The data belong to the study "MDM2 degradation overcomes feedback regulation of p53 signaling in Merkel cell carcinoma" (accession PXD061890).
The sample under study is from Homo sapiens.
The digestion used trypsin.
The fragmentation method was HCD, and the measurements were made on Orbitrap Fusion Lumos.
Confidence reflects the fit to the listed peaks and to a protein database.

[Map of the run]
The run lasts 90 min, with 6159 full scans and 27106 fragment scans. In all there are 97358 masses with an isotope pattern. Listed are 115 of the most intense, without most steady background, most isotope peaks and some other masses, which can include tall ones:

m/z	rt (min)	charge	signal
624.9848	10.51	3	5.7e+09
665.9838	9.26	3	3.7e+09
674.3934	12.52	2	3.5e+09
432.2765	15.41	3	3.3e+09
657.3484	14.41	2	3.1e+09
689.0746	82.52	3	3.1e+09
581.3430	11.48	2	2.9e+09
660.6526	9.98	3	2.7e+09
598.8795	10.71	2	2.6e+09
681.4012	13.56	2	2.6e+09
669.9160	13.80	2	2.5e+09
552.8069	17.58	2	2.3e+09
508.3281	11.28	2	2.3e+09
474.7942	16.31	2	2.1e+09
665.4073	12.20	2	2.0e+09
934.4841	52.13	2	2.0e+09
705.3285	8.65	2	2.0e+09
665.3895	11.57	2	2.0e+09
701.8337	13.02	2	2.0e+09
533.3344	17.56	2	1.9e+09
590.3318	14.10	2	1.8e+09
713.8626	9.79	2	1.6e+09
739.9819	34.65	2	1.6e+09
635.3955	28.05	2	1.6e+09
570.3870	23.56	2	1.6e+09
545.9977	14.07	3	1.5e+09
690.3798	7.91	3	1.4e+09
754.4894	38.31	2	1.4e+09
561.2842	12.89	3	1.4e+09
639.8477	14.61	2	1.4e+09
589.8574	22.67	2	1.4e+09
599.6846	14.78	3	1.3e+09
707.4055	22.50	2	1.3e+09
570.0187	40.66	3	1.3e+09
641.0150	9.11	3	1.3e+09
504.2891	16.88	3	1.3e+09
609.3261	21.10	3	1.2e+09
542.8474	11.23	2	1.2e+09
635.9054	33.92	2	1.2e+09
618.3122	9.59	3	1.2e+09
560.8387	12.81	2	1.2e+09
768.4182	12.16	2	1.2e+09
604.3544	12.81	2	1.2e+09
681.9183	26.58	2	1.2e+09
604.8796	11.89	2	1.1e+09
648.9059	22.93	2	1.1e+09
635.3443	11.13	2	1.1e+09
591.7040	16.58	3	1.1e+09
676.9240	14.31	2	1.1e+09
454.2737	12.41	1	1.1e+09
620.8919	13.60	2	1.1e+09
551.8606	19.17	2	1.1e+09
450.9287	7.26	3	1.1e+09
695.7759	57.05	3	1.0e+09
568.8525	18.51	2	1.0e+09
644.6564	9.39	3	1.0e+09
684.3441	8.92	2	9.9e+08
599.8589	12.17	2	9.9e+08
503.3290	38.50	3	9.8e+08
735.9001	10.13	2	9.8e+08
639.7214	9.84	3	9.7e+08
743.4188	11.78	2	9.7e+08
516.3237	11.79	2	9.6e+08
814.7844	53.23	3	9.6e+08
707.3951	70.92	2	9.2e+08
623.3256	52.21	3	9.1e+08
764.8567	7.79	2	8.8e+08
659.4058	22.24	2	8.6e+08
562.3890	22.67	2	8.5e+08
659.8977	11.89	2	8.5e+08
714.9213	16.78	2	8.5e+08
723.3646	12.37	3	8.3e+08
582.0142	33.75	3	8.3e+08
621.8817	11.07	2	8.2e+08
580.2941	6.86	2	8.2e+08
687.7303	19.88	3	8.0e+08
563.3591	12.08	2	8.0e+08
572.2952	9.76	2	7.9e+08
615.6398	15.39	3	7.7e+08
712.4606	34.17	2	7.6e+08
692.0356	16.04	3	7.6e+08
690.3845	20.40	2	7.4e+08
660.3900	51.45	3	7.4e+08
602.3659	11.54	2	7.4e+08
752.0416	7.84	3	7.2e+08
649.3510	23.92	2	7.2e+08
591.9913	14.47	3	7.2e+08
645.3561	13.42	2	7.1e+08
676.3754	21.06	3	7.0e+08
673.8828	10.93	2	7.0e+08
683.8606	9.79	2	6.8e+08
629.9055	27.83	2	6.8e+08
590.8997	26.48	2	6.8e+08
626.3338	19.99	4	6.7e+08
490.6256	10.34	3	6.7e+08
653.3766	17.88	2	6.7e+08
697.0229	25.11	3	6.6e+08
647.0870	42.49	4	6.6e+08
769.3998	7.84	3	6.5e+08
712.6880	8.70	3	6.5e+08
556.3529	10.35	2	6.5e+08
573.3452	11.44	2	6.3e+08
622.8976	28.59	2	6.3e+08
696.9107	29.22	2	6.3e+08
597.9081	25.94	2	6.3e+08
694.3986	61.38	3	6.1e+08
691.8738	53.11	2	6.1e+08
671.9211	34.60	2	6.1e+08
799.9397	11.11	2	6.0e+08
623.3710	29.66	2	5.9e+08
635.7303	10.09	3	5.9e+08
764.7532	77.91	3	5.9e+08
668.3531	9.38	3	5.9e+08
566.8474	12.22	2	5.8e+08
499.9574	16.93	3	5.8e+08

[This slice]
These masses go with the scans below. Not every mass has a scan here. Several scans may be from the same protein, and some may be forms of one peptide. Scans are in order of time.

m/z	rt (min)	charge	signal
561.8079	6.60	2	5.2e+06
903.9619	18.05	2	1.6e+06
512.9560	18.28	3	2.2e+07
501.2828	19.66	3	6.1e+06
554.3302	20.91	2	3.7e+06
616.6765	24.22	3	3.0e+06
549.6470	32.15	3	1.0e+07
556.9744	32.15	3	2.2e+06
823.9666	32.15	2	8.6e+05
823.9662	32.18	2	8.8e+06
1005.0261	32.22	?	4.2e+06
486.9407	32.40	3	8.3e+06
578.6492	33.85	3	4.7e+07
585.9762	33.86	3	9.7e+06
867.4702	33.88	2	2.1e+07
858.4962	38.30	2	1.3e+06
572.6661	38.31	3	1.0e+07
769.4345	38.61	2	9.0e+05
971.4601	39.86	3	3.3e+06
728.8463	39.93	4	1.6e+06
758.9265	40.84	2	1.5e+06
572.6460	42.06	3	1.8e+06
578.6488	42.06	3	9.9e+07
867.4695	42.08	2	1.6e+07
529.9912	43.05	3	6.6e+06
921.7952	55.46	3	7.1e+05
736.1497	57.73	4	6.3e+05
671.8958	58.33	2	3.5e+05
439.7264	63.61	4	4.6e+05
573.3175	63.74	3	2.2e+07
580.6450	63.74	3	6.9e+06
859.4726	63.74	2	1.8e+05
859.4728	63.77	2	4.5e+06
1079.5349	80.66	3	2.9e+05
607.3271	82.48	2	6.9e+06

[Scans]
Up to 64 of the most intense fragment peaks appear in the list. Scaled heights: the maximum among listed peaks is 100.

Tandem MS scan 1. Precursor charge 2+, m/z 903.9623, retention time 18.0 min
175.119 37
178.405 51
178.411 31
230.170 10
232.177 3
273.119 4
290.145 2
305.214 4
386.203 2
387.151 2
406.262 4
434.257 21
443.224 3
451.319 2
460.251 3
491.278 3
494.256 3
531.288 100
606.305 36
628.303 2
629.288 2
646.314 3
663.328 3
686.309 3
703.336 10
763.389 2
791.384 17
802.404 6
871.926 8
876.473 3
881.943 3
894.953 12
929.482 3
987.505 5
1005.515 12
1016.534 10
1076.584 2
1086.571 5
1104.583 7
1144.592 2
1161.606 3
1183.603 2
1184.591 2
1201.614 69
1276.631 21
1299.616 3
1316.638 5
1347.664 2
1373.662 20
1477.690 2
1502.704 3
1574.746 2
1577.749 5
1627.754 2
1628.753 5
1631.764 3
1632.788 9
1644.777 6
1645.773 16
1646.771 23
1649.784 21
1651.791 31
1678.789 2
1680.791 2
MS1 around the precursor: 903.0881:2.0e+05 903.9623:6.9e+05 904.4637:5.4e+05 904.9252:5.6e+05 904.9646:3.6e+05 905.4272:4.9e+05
Candidate peptides:
1. [TMTpro]-EGDGQLTVGDAGLDR (very high, 99%)
Source protein: Protocadherin-8 (PCDH8, O95206)
Annotated peaks: 175.119 = y1; 273.119 = y2-17; 290.145 = y2; 305.214 = cleaved tag; 386.203 = y3-17; 406.262 = a1; 434.257 = b1; 443.224 = y4-17; 460.251 = y4; 491.278 = b2; 531.288 = y5; 606.305 = b3; 628.303 = y6-18; 629.288 = y6-17; 646.314 = y6; 663.328 = b4; 686.309 = y7-17; 703.336 = y7; 763.389 = a5; 791.384 = b5; 802.404 = y8; 894.953 = precursor-18^2; 987.505 = b7-18; 1005.515 = b7; 1016.534 = y10; 1076.584 = a8; 1086.571 = b8-18; 1104.583 = b8; 1144.592 = y11; 1161.606 = b9; 1183.603 = y12-18; 1184.591 = y12-17; 1201.614 = y12; 1276.631 = b10; 1299.616 = y13-17; 1316.638 = y13; 1347.664 = b11; 1373.662 = y14; 1632.788 = b14

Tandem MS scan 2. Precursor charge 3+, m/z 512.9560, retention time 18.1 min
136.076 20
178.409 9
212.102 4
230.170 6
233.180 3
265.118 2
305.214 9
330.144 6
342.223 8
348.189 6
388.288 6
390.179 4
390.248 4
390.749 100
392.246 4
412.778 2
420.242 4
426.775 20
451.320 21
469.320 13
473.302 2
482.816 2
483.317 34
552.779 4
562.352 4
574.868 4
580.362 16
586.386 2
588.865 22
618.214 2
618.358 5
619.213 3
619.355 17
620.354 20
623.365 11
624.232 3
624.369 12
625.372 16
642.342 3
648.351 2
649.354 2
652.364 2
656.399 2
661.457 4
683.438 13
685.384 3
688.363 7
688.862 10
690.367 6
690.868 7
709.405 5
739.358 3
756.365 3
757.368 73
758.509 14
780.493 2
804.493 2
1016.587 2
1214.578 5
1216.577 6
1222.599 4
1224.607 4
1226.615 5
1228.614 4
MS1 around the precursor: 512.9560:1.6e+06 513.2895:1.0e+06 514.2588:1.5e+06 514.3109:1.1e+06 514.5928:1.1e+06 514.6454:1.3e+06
Candidate peptides: not identified

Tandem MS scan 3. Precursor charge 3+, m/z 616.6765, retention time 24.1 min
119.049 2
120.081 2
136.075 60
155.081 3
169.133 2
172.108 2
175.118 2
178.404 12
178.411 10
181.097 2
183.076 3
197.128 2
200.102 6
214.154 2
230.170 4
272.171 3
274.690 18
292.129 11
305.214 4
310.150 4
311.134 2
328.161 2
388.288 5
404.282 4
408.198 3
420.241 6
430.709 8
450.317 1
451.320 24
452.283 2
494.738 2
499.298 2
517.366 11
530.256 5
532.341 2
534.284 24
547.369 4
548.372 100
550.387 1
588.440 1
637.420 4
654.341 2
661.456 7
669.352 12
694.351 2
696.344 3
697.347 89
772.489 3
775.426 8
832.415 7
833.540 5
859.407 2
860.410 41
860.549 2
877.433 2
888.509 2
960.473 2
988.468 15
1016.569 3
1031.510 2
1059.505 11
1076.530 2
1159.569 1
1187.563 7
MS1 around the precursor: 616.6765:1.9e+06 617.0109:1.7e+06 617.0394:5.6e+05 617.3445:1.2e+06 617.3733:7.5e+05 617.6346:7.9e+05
Candidate peptides:
1. [TMTpro]-DNYYQAQLPK[TMTpro] (very high, 99%)
Source protein: Protocadherin-8 (PCDH8, O95206)
Annotated peaks: 136.075 = imm(Y); 172.108 = int(QA-28); 200.102 = int(QA); 274.690 = y2^2; 292.129 = int(YQ); 305.214 = cleaved tag; 328.161 = int(QAQ); 420.241 = b1; 451.320 = y1; 534.284 = b2; 548.372 = y2; 661.456 = y3; 669.352 = a3; 697.347 = b3; 772.489 = y4-17; 832.415 = a4; 860.410 = b4; 860.549 = y5; 960.473 = a5; 988.468 = b5; 1031.510 = a6; 1059.505 = b6; 1159.569 = a7; 1187.563 = b7

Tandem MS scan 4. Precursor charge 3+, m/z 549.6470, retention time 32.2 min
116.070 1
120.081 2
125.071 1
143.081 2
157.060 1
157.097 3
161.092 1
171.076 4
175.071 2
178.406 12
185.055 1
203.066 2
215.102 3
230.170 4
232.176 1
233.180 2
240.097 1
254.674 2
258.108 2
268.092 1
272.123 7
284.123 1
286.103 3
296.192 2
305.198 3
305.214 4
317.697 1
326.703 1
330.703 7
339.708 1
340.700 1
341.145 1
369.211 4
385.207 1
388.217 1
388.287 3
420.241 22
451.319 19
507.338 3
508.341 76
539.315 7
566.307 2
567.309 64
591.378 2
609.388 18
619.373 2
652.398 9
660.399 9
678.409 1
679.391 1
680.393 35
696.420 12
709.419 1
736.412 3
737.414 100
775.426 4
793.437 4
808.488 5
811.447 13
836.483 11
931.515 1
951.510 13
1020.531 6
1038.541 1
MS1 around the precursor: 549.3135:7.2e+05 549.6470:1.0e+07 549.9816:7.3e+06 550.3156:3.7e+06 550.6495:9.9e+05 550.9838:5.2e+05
Candidate peptides:
1. [TMTpro]-DFIGVDSTGK[TMTpro] (very high, 99%)
Source protein: Translation initiation factor eIF2B subunit gamma (EIF2B3, Q9NR50)
Annotated peaks: 120.081 = imm(F); 157.097 = int(GV); 175.071 = int(DS-28); 185.055 = int(DS-18); 203.066 = int(DS); 215.102 = int(VD); 254.674 = y2^2; 272.123 = int(GVD); 296.192 = y3-18^2; 305.198 = y3^2; 305.214 = cleaved tag; 339.708 = y4-18^2; 385.207 = int(IGVD); 420.241 = b1; 451.319 = y1; 508.341 = y2; 539.315 = a2; 567.309 = b2; 591.378 = y3-18; 609.388 = y3; 652.398 = a3; 678.409 = y4-18; 679.391 = y4-17; 680.393 = b3; 696.420 = y4; 709.419 = a4; 737.414 = b4; 793.437 = y5-18; 808.488 = a5; 811.447 = y5; 836.483 = b5; 951.510 = b6; 1020.531 = b7-18; 1038.541 = b7

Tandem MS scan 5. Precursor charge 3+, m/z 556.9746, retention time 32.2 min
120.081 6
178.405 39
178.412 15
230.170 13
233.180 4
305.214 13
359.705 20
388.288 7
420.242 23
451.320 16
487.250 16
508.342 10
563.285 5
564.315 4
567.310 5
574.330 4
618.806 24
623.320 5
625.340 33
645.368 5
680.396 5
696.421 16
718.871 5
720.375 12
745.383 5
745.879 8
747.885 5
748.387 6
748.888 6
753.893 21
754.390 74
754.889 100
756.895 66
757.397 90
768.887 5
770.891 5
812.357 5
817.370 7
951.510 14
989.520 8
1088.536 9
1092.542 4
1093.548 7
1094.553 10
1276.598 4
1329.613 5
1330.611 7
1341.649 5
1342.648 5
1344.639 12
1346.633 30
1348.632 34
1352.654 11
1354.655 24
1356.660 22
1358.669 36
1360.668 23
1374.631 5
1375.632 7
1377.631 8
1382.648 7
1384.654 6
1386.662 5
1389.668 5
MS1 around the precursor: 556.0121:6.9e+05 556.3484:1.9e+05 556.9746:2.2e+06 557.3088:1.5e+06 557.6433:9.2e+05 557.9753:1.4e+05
Candidate peptides:
1. [TMTpro]-DFIGVDSTGK[TMTpro] with a sodium ion in place of a proton (+21.982 Da) (unlocalised) (low, 40%)
Source protein: Translation initiation factor eIF2B subunit gamma (EIF2B3, Q9NR50), if the peptide is right
Annotated peaks: 120.081 = imm(F); 305.214 = cleaved tag; 420.242 = b1; 451.320 = y1; 508.342 = y2; 567.310 = b2; 625.340 = y9^2; 680.396 = b3; 696.421 = y4; 989.520 = y7

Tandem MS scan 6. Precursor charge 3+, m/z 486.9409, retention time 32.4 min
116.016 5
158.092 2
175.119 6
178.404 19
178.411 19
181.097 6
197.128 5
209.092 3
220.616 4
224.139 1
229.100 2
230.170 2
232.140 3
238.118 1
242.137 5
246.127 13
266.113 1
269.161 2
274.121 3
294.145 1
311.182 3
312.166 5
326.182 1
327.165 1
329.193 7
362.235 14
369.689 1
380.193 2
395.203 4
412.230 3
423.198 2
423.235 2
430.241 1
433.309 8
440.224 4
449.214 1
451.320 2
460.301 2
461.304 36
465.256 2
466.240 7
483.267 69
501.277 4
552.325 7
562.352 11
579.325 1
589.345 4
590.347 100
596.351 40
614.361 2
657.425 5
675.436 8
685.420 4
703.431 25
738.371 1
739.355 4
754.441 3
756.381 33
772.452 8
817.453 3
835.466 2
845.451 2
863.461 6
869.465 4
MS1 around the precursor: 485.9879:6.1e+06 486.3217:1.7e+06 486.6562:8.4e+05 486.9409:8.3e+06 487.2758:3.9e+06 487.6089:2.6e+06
Candidate peptides: unassigned

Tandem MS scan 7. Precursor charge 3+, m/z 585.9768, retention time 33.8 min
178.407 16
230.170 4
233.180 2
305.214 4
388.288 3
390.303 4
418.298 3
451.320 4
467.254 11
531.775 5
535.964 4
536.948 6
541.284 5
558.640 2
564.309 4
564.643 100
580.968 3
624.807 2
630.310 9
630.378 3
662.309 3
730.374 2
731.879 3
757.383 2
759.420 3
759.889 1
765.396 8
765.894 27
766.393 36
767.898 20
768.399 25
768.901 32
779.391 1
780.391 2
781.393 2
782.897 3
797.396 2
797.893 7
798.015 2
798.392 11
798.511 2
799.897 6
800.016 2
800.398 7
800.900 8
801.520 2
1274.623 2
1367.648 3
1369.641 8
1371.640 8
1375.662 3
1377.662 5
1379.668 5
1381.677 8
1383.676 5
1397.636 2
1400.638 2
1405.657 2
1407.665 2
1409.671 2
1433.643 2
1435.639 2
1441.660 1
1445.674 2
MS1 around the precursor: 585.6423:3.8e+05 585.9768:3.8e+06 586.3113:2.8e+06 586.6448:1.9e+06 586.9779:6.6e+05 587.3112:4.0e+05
Candidate peptides: no reliable match

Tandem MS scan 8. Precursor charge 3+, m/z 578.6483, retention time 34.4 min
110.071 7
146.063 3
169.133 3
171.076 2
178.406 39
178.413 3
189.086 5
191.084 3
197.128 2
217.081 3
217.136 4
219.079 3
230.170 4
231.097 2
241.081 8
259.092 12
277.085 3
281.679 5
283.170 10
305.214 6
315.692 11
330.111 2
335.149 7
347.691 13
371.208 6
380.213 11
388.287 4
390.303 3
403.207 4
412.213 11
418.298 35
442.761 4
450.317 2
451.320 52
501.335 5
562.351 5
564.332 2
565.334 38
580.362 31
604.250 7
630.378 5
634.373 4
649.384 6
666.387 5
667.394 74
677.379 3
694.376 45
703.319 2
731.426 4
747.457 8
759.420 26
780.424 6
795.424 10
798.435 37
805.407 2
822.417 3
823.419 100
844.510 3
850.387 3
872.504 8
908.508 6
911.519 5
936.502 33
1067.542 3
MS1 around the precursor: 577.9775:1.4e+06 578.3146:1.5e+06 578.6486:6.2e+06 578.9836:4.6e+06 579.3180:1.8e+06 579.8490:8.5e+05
Candidate peptides:
1. [TMTpro]-LM[Oxidation]EEIMSEK[TMTpro] (very high, 99%)
Source protein: Probable ATP-dependent RNA helicase DDX5 (DDX5, P17844)
Annotated peaks: 189.086 = int(SE-28); 191.084 = int(MS-28); 217.081 = int(SE); 219.079 = int(MS); 231.097 = int(EE-28); 241.081 = int(EE-18); 259.092 = int(EE); 277.085 = int(M[Oxidation]E); 281.679 = y2-18^2; 305.214 = cleaved tag; 390.303 = a1; 418.298 = b1; 451.320 = y1; 501.335 = b2-64; 562.351 = y2-18; 565.334 = b2; 580.362 = y2; 630.378 = b3-64; 649.384 = y3-18; 666.387 = a3; 667.394 = y3; 694.376 = b3; 759.420 = b4-64; 780.424 = y4-18; 795.424 = a4; 798.435 = y4; 805.407 = b4-18; 823.419 = b4; 872.504 = b5-64; 908.508 = a5; 911.519 = y5; 936.502 = b5; 1067.542 = b6

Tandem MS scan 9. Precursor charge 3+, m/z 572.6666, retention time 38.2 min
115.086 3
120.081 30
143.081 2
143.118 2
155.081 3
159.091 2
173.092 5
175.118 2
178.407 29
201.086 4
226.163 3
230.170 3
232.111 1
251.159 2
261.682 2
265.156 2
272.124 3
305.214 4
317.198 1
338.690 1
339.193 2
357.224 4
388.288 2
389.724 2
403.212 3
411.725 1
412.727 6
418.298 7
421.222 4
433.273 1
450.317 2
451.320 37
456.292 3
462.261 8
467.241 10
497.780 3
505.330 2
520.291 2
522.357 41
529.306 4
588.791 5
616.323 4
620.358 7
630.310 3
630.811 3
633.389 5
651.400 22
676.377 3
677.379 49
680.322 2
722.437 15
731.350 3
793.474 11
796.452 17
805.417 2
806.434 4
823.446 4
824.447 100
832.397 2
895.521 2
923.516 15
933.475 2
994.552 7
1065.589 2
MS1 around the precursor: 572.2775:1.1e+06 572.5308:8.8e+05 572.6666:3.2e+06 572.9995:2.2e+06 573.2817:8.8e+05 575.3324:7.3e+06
Candidate peptides:
1. [TMTpro]-LSDGFVAAEAK[TMTpro] (very high, 99%)
Source protein: Rapamycin-insensitive companion of mTOR (RICTOR, Q6R327)
Annotated peaks: 115.086 = int(AA-28); 120.081 = imm(F); 143.081 = int(AA); 173.092 = int(AE-28); 201.086 = int(AE); 226.163 = y1^2; 261.682 = y2^2; 272.124 = int(AAE); 305.214 = cleaved tag; 317.198 = y3-18^2; 418.298 = b1; 451.320 = y1; 505.330 = b2; 522.357 = y2; 620.358 = b3; 633.389 = y3-18; 651.400 = y3; 677.379 = b4; 722.437 = y4; 793.474 = y5; 796.452 = a5; 806.434 = b5-18; 824.447 = b5; 895.521 = a6; 923.516 = b6; 994.552 = b7; 1065.589 = b8

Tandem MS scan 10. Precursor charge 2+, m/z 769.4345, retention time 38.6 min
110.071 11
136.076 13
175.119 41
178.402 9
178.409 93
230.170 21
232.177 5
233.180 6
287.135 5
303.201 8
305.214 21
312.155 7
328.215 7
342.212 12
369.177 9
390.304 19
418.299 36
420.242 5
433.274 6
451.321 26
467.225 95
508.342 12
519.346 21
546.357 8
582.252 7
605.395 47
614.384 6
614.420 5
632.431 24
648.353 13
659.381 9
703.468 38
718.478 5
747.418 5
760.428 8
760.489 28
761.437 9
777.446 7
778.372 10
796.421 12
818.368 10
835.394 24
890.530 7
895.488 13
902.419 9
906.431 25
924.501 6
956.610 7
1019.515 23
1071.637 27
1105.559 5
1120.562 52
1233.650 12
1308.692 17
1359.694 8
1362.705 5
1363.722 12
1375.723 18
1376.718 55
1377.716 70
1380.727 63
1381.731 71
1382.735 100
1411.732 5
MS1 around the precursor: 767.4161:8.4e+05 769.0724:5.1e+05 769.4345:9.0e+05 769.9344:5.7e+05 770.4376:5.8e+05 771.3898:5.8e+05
Candidate peptides:
1. [TMTpro]-LTLAGPVDYER (very high, 99%)
Source protein: Protocadherin-8 (PCDH8, O95206)
Annotated peaks: 136.076 = imm(Y); 175.119 = y1; 287.135 = y2-17; 305.214 = cleaved tag; 312.155 = int(PVD); 369.177 = int(GPVD); 390.304 = a1; 418.299 = b1; 467.225 = y3; 519.346 = b2; 582.252 = y4; 614.420 = b3-18; 632.431 = b3; 703.468 = b4; 760.428 = precursor-18^2; 760.489 = b5; 778.372 = y6; 818.368 = y7-17; 835.394 = y7; 906.431 = y8; 956.610 = b7; 1019.515 = y9; 1071.637 = b8; 1120.562 = y10

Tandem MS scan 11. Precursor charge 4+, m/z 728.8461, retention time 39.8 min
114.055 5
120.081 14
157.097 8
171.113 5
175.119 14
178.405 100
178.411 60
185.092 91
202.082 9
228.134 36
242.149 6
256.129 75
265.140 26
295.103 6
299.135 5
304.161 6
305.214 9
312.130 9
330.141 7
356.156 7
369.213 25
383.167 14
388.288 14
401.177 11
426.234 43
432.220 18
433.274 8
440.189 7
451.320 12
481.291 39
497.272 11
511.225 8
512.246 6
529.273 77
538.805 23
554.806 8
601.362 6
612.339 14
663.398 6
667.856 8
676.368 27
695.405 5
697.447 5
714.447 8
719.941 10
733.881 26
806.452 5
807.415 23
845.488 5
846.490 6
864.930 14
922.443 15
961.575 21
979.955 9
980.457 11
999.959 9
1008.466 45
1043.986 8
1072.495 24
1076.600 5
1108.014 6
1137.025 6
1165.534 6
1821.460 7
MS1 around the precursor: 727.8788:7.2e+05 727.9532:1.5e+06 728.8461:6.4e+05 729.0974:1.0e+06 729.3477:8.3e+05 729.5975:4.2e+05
Candidate peptides:
1. [Acetyl]-AAALGASGGAGAGDDDFDQFDK[TMTpro]PGAER (very high, 99%)
Source protein: RNA-binding protein 33 (RBM33, Q96EV2)
Annotated peaks: 114.055 = b1; 120.081 = imm(F); 157.097 = a2; 171.113 = int(LG); 175.119 = y1; 185.092 = b2; 202.082 = int(SGG); 228.134 = a3; 242.149 = int(ALG); 256.129 = b3; 265.140 = y5^2; 304.161 = y2; 305.214 = cleaved tag; 369.213 = b4; 426.234 = b5; 432.220 = y4; 481.291 = y6^2; 497.272 = b6; 512.246 = y5-17; 529.273 = y5; 538.805 = y7^2; 612.339 = y8^2; 667.856 = y9-17^2; 676.368 = y9^2; 695.405 = int(FDK[TMTpro]); 733.881 = y10^2; 807.415 = y11^2; 864.930 = y12^2; 922.443 = y13^2; 961.575 = y6; 979.955 = y14^2; 980.457 = y14^2 M+1; 999.959 = y15-17^2; 1008.466 = y15^2; 1043.986 = y16^2; 1072.495 = y17^2; 1076.600 = y7; 1108.014 = y18^2

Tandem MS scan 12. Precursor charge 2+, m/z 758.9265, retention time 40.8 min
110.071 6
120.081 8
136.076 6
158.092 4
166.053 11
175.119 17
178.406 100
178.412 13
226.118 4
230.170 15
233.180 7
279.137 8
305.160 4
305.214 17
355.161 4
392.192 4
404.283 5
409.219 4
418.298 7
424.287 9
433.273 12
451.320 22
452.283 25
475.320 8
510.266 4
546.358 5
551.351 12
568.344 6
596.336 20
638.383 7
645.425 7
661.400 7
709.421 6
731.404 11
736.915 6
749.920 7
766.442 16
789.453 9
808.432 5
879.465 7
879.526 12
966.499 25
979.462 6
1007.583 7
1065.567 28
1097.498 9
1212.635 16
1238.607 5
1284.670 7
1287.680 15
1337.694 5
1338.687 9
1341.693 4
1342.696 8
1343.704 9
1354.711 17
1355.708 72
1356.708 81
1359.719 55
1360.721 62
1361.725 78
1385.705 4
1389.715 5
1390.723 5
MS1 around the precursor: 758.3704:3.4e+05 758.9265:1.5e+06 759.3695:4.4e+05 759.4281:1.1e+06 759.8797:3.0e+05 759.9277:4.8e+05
Candidate peptides:
1. [TMTpro]-FVSAGIQTSFR (very high, 99%)
Source protein: Probable ATP-dependent RNA helicase DDX5 (DDX5, P17844)
Annotated peaks: 120.081 = imm(F); 158.092 = y1-17; 175.119 = y1; 305.160 = y2-17; 305.214 = cleaved tag; 392.192 = y3-17; 409.219 = y3; 424.287 = a1; 452.283 = b1; 510.266 = y4; 551.351 = b2; 638.383 = b3; 709.421 = b4; 749.920 = precursor-18^2; 766.442 = b5; 808.432 = y7; 879.465 = y8; 879.526 = b6; 966.499 = y9; 1007.583 = b7; 1065.567 = y10

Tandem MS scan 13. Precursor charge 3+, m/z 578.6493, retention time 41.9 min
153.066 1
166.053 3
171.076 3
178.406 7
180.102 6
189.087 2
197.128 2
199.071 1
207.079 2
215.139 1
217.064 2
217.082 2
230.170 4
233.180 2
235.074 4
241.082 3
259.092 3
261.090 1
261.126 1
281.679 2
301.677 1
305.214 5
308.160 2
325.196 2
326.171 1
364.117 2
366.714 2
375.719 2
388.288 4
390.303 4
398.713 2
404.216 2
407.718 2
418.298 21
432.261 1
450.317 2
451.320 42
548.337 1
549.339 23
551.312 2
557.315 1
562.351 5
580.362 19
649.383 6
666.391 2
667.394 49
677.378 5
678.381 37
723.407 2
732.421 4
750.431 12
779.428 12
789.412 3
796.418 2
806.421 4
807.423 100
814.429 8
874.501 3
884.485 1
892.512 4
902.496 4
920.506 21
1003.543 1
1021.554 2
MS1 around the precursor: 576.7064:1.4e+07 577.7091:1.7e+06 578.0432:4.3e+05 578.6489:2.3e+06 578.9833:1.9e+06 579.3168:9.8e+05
The same precursor as scan 8, but 8 min later. A modification may sit on another residue here, which would move the fragments between the two sites. Shared peaks include scan 8's b1, y1, y2 and y3.
Candidate peptides:
1. [TMTpro]-LMEEIM[Oxidation]SEK[TMTpro] (very high, 99%)
Source protein: Probable ATP-dependent RNA helicase DDX5 (DDX5, P17844)
Annotated peaks: 189.087 = int(SE-28); 199.071 = int(SE-18); 207.079 = int(M[Oxidation]S-28); 217.064 = int(M[Oxidation]S-18); 217.082 = int(SE); 235.074 = int(M[Oxidation]S); 241.082 = int(EE-18); 259.092 = int(EE); 261.090 = int(ME); 261.126 = int(IM[Oxidation]); 281.679 = y2-18^2; 305.214 = cleaved tag; 325.196 = y3-18^2; 364.117 = int(M[Oxidation]SE); 375.719 = y4-64^2; 390.303 = a1; 398.713 = y4-18^2; 407.718 = y4^2; 418.298 = b1; 451.320 = y1; 549.339 = b2; 557.315 = precursor-64^3; 562.351 = y2-18; 580.362 = y2; 649.383 = y3-18; 667.394 = y3; 678.381 = b3; 750.431 = y4-64; 779.428 = a4; 789.412 = b4-18; 796.418 = y4-18; 807.423 = b4; 814.429 = y4; 892.512 = a5; 902.496 = b5-18; 920.506 = b5; 1003.543 = b6-64

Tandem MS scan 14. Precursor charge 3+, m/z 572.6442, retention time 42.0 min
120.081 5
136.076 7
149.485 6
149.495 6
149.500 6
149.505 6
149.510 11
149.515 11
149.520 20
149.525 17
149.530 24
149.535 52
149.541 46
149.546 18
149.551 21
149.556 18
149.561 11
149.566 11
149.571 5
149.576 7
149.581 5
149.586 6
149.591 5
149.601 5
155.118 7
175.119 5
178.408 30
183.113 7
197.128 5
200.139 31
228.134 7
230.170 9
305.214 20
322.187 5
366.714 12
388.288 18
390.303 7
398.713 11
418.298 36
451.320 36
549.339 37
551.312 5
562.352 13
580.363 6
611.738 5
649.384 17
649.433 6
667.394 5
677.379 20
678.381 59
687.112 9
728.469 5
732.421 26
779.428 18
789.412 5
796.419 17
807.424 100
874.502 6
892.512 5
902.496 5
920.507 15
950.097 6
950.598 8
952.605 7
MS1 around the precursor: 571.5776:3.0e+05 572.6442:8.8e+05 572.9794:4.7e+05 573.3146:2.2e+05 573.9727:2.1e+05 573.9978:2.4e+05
Relative to scan 8, this peptide measures about 18.01 Da lighter. Shared peaks include scan 8's b1, y1 and y2. Shifted by that mass: that scan's y3 to 649.384.
Candidate peptides:
1. [TMTpro]-LMEEIM[Oxidation]S[Dehydrated]EK[TMTpro] (moderate, 80%)
2. [TMTpro]-LMEEIM[Oxidation]SE[Dehydrated]K[TMTpro] (very low, 10%)
Too few site-determining ions to place the modification firmly.
Source protein: Probable ATP-dependent RNA helicase DDX5 (DDX5, P17844)
Annotated peaks for the leading candidate: 305.214 = cleaved tag; 366.714 = y4-64^2; 390.303 = a1; 398.713 = y4^2; 418.298 = b1; 451.320 = y1; 549.339 = b2; 551.312 = precursor-64^3; 562.352 = y2-18; 580.363 = y2; 649.384 = y3; 678.381 = b3; 732.421 = y4-64; 779.428 = a4; 789.412 = b4-18; 796.419 = y4; 807.424 = b4; 892.512 = a5; 902.496 = b5-18; 920.507 = b5

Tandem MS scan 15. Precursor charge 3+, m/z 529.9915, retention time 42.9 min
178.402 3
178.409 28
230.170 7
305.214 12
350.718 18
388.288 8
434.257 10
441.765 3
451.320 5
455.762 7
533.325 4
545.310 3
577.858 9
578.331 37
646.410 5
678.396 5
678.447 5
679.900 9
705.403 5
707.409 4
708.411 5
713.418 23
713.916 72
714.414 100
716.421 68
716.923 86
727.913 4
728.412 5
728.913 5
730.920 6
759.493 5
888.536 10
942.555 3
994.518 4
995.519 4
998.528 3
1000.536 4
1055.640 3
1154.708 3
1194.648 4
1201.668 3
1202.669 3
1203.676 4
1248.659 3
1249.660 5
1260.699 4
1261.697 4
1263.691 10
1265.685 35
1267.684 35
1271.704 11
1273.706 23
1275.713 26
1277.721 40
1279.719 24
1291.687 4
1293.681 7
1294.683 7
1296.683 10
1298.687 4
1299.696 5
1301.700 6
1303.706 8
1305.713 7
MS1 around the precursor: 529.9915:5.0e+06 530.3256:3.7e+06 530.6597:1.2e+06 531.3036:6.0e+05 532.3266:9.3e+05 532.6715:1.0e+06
Candidate peptides:
1. [TMTpro]-EVLLEVQK[TMTpro] with a sodium ion in place of a proton (+21.982 Da) (unlocalised) (low, 40%)
Source protein: Protein kinase C and casein kinase substrate in neurons protein 2 (PACSIN2, Q9UNF0), if the peptide is right
Annotated peaks: 305.214 = cleaved tag; 434.257 = b1; 451.320 = y1; 533.325 = b2; 577.858 = y7^2; 646.410 = b3; 678.447 = y3; 759.493 = b4; 942.555 = y5; 1055.640 = y6; 1154.708 = y7

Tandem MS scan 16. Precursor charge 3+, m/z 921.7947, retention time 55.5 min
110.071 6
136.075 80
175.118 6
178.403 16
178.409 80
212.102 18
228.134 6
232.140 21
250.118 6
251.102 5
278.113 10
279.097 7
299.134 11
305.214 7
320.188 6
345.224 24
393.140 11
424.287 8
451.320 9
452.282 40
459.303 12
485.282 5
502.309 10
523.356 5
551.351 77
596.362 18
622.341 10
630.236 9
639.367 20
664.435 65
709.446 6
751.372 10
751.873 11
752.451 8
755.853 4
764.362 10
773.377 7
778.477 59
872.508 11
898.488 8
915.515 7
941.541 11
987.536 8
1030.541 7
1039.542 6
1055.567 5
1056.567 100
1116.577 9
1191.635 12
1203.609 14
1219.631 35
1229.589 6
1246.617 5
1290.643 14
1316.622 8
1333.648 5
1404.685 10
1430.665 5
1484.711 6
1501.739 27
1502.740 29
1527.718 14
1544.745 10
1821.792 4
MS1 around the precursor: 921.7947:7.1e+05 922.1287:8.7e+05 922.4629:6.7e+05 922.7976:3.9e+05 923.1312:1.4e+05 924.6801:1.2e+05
Candidate peptides:
1. [TMTpro]-FVINYDYPNSSEDYIHR[Deamidated]IGR (high, 90%)
Source protein: Probable ATP-dependent RNA helicase DDX5 (DDX5, P17844)
Annotated peaks: 110.071 = imm(H); 136.075 = imm(Y); 175.118 = y1; 212.102 = int(PN); 228.134 = int(IN); 232.140 = y2; 250.118 = int(NY-28); 251.102 = int(YD-28); 278.113 = int(NY); 279.097 = int(YD); 299.134 = int(PNS); 305.214 = cleaved tag; 320.188 = y5^2; 345.224 = y3; 393.140 = int(NYD); 424.287 = a1; 452.282 = b1; 485.282 = y4-17; 502.309 = y4; 523.356 = a2; 551.351 = b2; 622.341 = y5-17; 630.236 = int(PNSSED); 639.367 = y5; 664.435 = b3; 752.451 = y6; 764.362 = y13-17^2; 778.477 = b4; 898.488 = y7-17; 915.515 = y7; 941.541 = b5; 1030.541 = y8; 1039.542 = b6-17; 1056.567 = b6; 1191.635 = a7; 1219.631 = b7; 1229.589 = y10-17; 1246.617 = y10; 1316.622 = y11-17; 1333.648 = y11; 1430.665 = y12-17; 1527.718 = y13-17; 1544.745 = y13

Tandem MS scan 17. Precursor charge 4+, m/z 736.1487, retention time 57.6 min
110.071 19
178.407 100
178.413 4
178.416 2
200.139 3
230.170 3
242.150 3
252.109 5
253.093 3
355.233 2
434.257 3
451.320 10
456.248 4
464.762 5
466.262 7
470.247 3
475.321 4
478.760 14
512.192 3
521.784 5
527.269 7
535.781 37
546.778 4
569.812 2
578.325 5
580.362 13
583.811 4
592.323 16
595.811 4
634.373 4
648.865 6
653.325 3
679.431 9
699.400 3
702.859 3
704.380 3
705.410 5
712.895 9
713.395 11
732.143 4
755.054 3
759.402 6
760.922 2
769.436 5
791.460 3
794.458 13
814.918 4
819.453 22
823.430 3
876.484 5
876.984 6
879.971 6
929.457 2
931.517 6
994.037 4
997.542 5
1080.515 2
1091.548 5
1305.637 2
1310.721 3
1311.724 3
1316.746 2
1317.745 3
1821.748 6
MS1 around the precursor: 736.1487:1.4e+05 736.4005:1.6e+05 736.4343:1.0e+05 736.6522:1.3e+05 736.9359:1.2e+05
Candidate peptides:
1. [TMTpro]-ELSANHNILQIVDVC[Carbamidomethyl]HDVEK[TMTpro] (very high, 99%)
Source protein: Probable ATP-dependent RNA helicase DDX5 (DDX5, P17844)
Annotated peaks: 110.071 = imm(H); 242.150 = int(LQ); 252.109 = int(NH); 253.093 = int(HD); 355.233 = int(ILQ); 434.257 = b1; 451.320 = y1; 456.248 = int(QIVD); 466.262 = y5^2; 470.247 = b6-17^2; 478.760 = b6^2; 512.192 = int(DVC[Carbamidomethyl]H); 527.269 = b7-17^2; 535.781 = b7^2; 580.362 = y2; 583.811 = b8-17^2; 592.323 = b8^2; 595.811 = y7^2; 634.373 = b3; 648.865 = b9^2; 653.325 = y8^2; 679.431 = y3; 702.859 = y9^2; 704.380 = b10-17^2; 705.410 = b4; 712.895 = b10^2; 713.395 = b10^2 M+1; 755.054 = b17^3; 759.402 = y10^2; 760.922 = b11-17^2; 769.436 = b11^2; 791.460 = a5; 794.458 = y4; 814.918 = y11-17^2; 819.453 = b5; 823.430 = y11^2; 876.484 = b13^2; 876.984 = b13^2 M+1; 879.971 = y12^2; 931.517 = y5; 1091.548 = y6; 1305.637 = y8

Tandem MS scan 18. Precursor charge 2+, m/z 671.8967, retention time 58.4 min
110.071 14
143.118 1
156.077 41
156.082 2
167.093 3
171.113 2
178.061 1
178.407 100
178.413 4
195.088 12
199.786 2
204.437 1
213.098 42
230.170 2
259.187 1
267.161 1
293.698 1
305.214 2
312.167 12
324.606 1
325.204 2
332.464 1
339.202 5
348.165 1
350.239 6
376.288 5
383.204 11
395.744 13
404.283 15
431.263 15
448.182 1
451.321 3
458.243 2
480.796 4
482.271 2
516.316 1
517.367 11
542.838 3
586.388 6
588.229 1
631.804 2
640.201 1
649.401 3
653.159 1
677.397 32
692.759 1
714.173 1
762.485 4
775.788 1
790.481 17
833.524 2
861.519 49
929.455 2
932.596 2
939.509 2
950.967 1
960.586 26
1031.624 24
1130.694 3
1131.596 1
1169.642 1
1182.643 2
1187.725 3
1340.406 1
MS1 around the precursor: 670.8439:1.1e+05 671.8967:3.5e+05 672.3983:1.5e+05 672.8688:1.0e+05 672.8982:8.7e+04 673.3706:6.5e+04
Candidate peptides:
1. [TMTpro]-VLC[Carbamidomethyl]LAVAVGH (very high, 99%)
Source protein: Large ribosomal subunit protein uL1 (RPL10A, P62906)
Annotated peaks: 110.071 = imm(H); 143.118 = int(AV-28); 156.077 = y1; 171.113 = int(AV); 195.088 = y2-18; 213.098 = y2; 305.214 = cleaved tag; 312.167 = y3; 376.288 = a1; 383.204 = y4; 404.283 = b1; 458.243 = int(LC[Carbamidomethyl]LA); 482.271 = y5; 517.367 = b2; 649.401 = a3; 677.397 = b3; 762.485 = a4; 790.481 = b4; 833.524 = a5; 861.519 = b5; 932.596 = a6; 939.509 = y9; 960.586 = b6; 1031.624 = b7; 1130.694 = b8

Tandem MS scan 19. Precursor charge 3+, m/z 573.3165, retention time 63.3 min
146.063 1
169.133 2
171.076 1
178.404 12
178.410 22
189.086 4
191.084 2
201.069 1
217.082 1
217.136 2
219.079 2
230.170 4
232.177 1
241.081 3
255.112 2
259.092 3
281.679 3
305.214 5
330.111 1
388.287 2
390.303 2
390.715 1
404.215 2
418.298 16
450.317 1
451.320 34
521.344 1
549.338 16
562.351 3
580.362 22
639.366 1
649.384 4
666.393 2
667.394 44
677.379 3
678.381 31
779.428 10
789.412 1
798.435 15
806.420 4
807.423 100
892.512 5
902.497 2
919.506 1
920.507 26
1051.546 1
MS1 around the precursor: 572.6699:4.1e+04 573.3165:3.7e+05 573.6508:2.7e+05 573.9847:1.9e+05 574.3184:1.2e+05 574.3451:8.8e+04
Compared with scan 8, this peptide measures about 16.00 Da lighter. Recurring here: that scan's b1, y1, y2, y3 and y4. Shifted by that mass: scan 8's b2 to 549.338, b3 to 678.381, b4 to 807.423, b5 to 920.507, b6 to 1051.546.
Candidate peptides:
1. [TMTpro]-LMEEIMSEK[TMTpro] (very high, 99%)
Source protein: Probable ATP-dependent RNA helicase DDX5 (DDX5, P17844)
Annotated peaks: 189.086 = int(SE-28); 191.084 = int(MS-28); 201.069 = int(MS-18); 217.082 = int(SE); 219.079 = int(MS); 241.081 = int(EE-18); 259.092 = int(EE); 281.679 = y2-18^2; 305.214 = cleaved tag; 390.303 = a1; 390.715 = y4-18^2; 418.298 = b1; 451.320 = y1; 521.344 = a2; 549.338 = b2; 562.351 = y2-18; 580.362 = y2; 649.384 = y3-18; 667.394 = y3; 678.381 = b3; 779.428 = a4; 789.412 = b4-18; 798.435 = y4; 807.423 = b4; 892.512 = a5; 902.497 = b5-18; 920.507 = b5; 1051.546 = b6

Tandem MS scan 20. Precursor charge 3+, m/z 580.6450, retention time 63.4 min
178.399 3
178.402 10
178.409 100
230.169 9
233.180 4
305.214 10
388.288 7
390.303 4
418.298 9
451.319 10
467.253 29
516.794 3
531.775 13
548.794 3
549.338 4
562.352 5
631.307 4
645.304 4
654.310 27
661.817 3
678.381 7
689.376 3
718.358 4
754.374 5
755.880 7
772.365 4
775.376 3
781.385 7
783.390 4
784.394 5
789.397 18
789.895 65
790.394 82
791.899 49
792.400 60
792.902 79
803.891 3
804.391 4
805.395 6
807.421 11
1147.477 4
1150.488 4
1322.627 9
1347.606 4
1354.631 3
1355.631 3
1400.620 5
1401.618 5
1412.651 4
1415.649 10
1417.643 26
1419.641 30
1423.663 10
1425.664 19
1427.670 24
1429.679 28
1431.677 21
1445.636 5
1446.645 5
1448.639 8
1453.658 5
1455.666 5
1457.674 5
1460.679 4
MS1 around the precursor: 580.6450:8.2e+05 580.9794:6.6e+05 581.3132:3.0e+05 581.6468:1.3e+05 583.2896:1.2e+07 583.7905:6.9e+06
Candidate peptides:
1. [TMTpro]-LMEEIMSEK[TMTpro] with a sodium ion in place of a proton (+21.982 Da); the site is not settled (low, 40%)
Source protein: Probable ATP-dependent RNA helicase DDX5 (DDX5, P17844), if the peptide is right
Annotated peaks: 305.214 = cleaved tag; 390.303 = a1; 418.298 = b1; 451.319 = y1; 467.253 = y5^2; 531.775 = y6^2; 549.338 = b2; 661.817 = y8^2; 678.381 = b3; 689.376 = y3; 807.421 = b4; 1322.627 = y8

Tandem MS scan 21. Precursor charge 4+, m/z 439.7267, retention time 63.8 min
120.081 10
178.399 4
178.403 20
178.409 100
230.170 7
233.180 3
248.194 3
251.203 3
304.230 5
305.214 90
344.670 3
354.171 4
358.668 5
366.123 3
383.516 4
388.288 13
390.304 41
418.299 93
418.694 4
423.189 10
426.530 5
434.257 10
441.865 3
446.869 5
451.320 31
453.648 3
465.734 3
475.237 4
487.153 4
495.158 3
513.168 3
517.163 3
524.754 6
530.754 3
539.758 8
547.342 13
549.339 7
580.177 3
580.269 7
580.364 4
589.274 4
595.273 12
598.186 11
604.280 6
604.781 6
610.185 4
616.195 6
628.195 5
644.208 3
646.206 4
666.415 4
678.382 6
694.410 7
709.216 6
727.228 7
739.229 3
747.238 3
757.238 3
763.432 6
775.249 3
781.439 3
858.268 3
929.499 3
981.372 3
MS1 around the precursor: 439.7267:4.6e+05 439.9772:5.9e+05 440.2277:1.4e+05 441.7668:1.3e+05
Candidate peptides: no confident match

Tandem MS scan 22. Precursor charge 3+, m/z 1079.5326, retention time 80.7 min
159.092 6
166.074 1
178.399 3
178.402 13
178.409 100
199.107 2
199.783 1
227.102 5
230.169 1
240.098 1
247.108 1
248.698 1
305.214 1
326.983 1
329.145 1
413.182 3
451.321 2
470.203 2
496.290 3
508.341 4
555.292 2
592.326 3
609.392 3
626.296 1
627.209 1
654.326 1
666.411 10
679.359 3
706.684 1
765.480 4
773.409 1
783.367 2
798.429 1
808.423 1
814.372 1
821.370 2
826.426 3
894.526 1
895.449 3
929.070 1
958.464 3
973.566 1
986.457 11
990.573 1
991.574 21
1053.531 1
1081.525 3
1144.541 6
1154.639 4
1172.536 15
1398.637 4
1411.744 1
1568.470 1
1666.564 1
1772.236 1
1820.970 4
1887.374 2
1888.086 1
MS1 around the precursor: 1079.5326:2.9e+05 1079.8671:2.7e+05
Candidate peptides:
1. [TMTpro]-SAESFC[Carbamidomethyl]WPEWGLAEQYPEVGTGK[TMTpro] (very high, 99%)
Source protein: Multifunctional procollagen lysine hydroxylase and glycosyltransferase LH3 (PLOD3, O60568)
Annotated peaks: 159.092 = imm(W); 305.214 = cleaved tag; 329.145 = int(AEQ); 413.182 = int(WPE); 451.321 = y1; 470.203 = int(PEWG); 496.290 = y7^2; 508.341 = y2; 592.326 = b3; 609.392 = y3; 654.326 = int(PEWGLA); 666.411 = y4; 679.359 = b4; 765.480 = y5; 798.429 = y12^2; 808.423 = b5-18; 826.426 = b5; 894.526 = y6; 958.464 = a6; 973.566 = y7-18; 986.457 = b6; 991.574 = y7; 1144.541 = a7; 1154.639 = y8; 1172.536 = b7; 1398.637 = b9; 1411.744 = y10

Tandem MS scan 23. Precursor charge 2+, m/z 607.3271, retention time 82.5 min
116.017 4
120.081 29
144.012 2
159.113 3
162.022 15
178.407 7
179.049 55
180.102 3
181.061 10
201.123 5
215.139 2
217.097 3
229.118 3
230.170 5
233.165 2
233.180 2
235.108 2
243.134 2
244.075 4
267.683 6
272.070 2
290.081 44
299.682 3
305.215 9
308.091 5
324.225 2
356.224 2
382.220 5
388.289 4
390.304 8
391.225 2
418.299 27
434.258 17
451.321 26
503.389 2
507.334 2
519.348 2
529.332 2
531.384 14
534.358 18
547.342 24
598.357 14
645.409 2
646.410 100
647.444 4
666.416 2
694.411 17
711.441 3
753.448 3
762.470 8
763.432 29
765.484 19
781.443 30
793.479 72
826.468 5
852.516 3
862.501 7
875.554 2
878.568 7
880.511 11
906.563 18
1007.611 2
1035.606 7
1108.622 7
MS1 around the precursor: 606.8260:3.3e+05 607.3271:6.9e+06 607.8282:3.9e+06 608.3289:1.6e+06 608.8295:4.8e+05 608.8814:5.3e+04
Candidate peptides:
1. [TMTpro]-LIDFLEC[Carbamidomethyl] (very high, 99%)
Source protein: Probable ATP-dependent RNA helicase DDX5 (DDX5, P17844)
Annotated peaks: 120.081 = imm(F); 179.049 = y1; 201.123 = int(ID-28); 215.139 = int(LE-28); 229.118 = int(ID); 243.134 = int(LE); 290.081 = y2-18; 305.215 = cleaved tag; 308.091 = y2; 390.304 = a1; 418.299 = b1; 503.389 = a2; 531.384 = b2; 646.410 = b3; 765.484 = a4; 793.479 = b4; 878.568 = a5; 906.563 = b5; 1007.611 = a6; 1035.606 = b6

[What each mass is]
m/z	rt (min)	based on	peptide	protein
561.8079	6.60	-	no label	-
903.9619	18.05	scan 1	[TMTpro]-EGDGQLTVGDAGLDR	PCDH8
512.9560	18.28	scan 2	no label	-
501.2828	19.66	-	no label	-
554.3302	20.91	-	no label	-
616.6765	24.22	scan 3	[TMTpro]-DNYYQAQLPK[TMTpro]	PCDH8
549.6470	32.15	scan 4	[TMTpro]-DFIGVDSTGK[TMTpro]	EIF2B3
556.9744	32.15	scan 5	[TMTpro]-DFIGVDSTGK[TMTpro], carrying a sodium ion in place of a proton (+21.982 Da) at an undetermined site (only a guess)	EIF2B3, if the peptide is right
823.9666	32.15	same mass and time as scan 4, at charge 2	[TMTpro]-DFIGVDSTGK[TMTpro]	EIF2B3
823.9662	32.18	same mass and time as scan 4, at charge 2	[TMTpro]-DFIGVDSTGK[TMTpro]	EIF2B3
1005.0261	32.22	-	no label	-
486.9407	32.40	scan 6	no label	-
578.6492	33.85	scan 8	[TMTpro]-LM[Oxidation]EEIMSEK[TMTpro]	DDX5
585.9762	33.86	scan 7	no label	-
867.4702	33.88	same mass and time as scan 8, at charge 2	[TMTpro]-LM[Oxidation]EEIMSEK[TMTpro]	DDX5
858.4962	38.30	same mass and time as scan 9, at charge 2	[TMTpro]-LSDGFVAAEAK[TMTpro]	RICTOR
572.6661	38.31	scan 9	[TMTpro]-LSDGFVAAEAK[TMTpro]	RICTOR
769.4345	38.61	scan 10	[TMTpro]-LTLAGPVDYER	PCDH8
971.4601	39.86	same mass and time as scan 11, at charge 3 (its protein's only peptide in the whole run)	[Acetyl]-AAALGASGGAGAGDDDFDQFDK[TMTpro]PGAER	RBM33 (rests on one peptide)
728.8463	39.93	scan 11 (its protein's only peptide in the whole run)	[Acetyl]-AAALGASGGAGAGDDDFDQFDK[TMTpro]PGAER	RBM33 (rests on one peptide)
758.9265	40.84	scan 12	[TMTpro]-FVSAGIQTSFR	DDX5
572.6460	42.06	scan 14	[TMTpro]-LMEEIM[Oxidation]S[Dehydrated]EK[TMTpro] (site uncertain)	DDX5
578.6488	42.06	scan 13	[TMTpro]-LMEEIM[Oxidation]SEK[TMTpro]	DDX5
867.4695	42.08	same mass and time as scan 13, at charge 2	[TMTpro]-LMEEIM[Oxidation]SEK[TMTpro]	DDX5
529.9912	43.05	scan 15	[TMTpro]-EVLLEVQK[TMTpro] + a sodium ion in place of a proton (+21.982 Da) (site open) (only a guess)	PACSIN2, if the peptide is right
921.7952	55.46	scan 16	[TMTpro]-FVINYDYPNSSEDYIHR[Deamidated]IGR	DDX5
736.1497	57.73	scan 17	[TMTpro]-ELSANHNILQIVDVC[Carbamidomethyl]HDVEK[TMTpro]	DDX5
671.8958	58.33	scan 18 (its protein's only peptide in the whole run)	[TMTpro]-VLC[Carbamidomethyl]LAVAVGH	RPL10A (rests on one peptide)
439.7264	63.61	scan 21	no label	-
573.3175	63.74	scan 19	[TMTpro]-LMEEIMSEK[TMTpro]	DDX5
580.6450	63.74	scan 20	[TMTpro]-LMEEIMSEK[TMTpro] and a sodium ion in place of a proton (+21.982 Da), position not fixed by the fragments (only a guess)	DDX5, if the peptide is right
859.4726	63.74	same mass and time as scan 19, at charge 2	[TMTpro]-LMEEIMSEK[TMTpro]	DDX5
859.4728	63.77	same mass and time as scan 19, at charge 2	[TMTpro]-LMEEIMSEK[TMTpro]	DDX5
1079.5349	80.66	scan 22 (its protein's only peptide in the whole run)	[TMTpro]-SAESFC[Carbamidomethyl]WPEWGLAEQYPEVGTGK[TMTpro]	PLOD3 (rests on one peptide)
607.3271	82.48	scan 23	[TMTpro]-LIDFLEC[Carbamidomethyl]	DDX5

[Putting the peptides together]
- Scans 1, 3 and 10: 3 peptides of Protocadherin-8 (PCDH8, O95206). These scans cover residues 78-92, 306-316 and 1001-1010 of its 1070 residues.
- Scans 8, 12, 13, 14, 16, 17, 19 and 23: 5 peptides of Probable ATP-dependent RNA helicase DDX5 (DDX5, P17844). These scans cover residues 228-234, 306-325, 332-340, 412-431 and 549-559 of its 614 residues. Scan 20 may belong here too.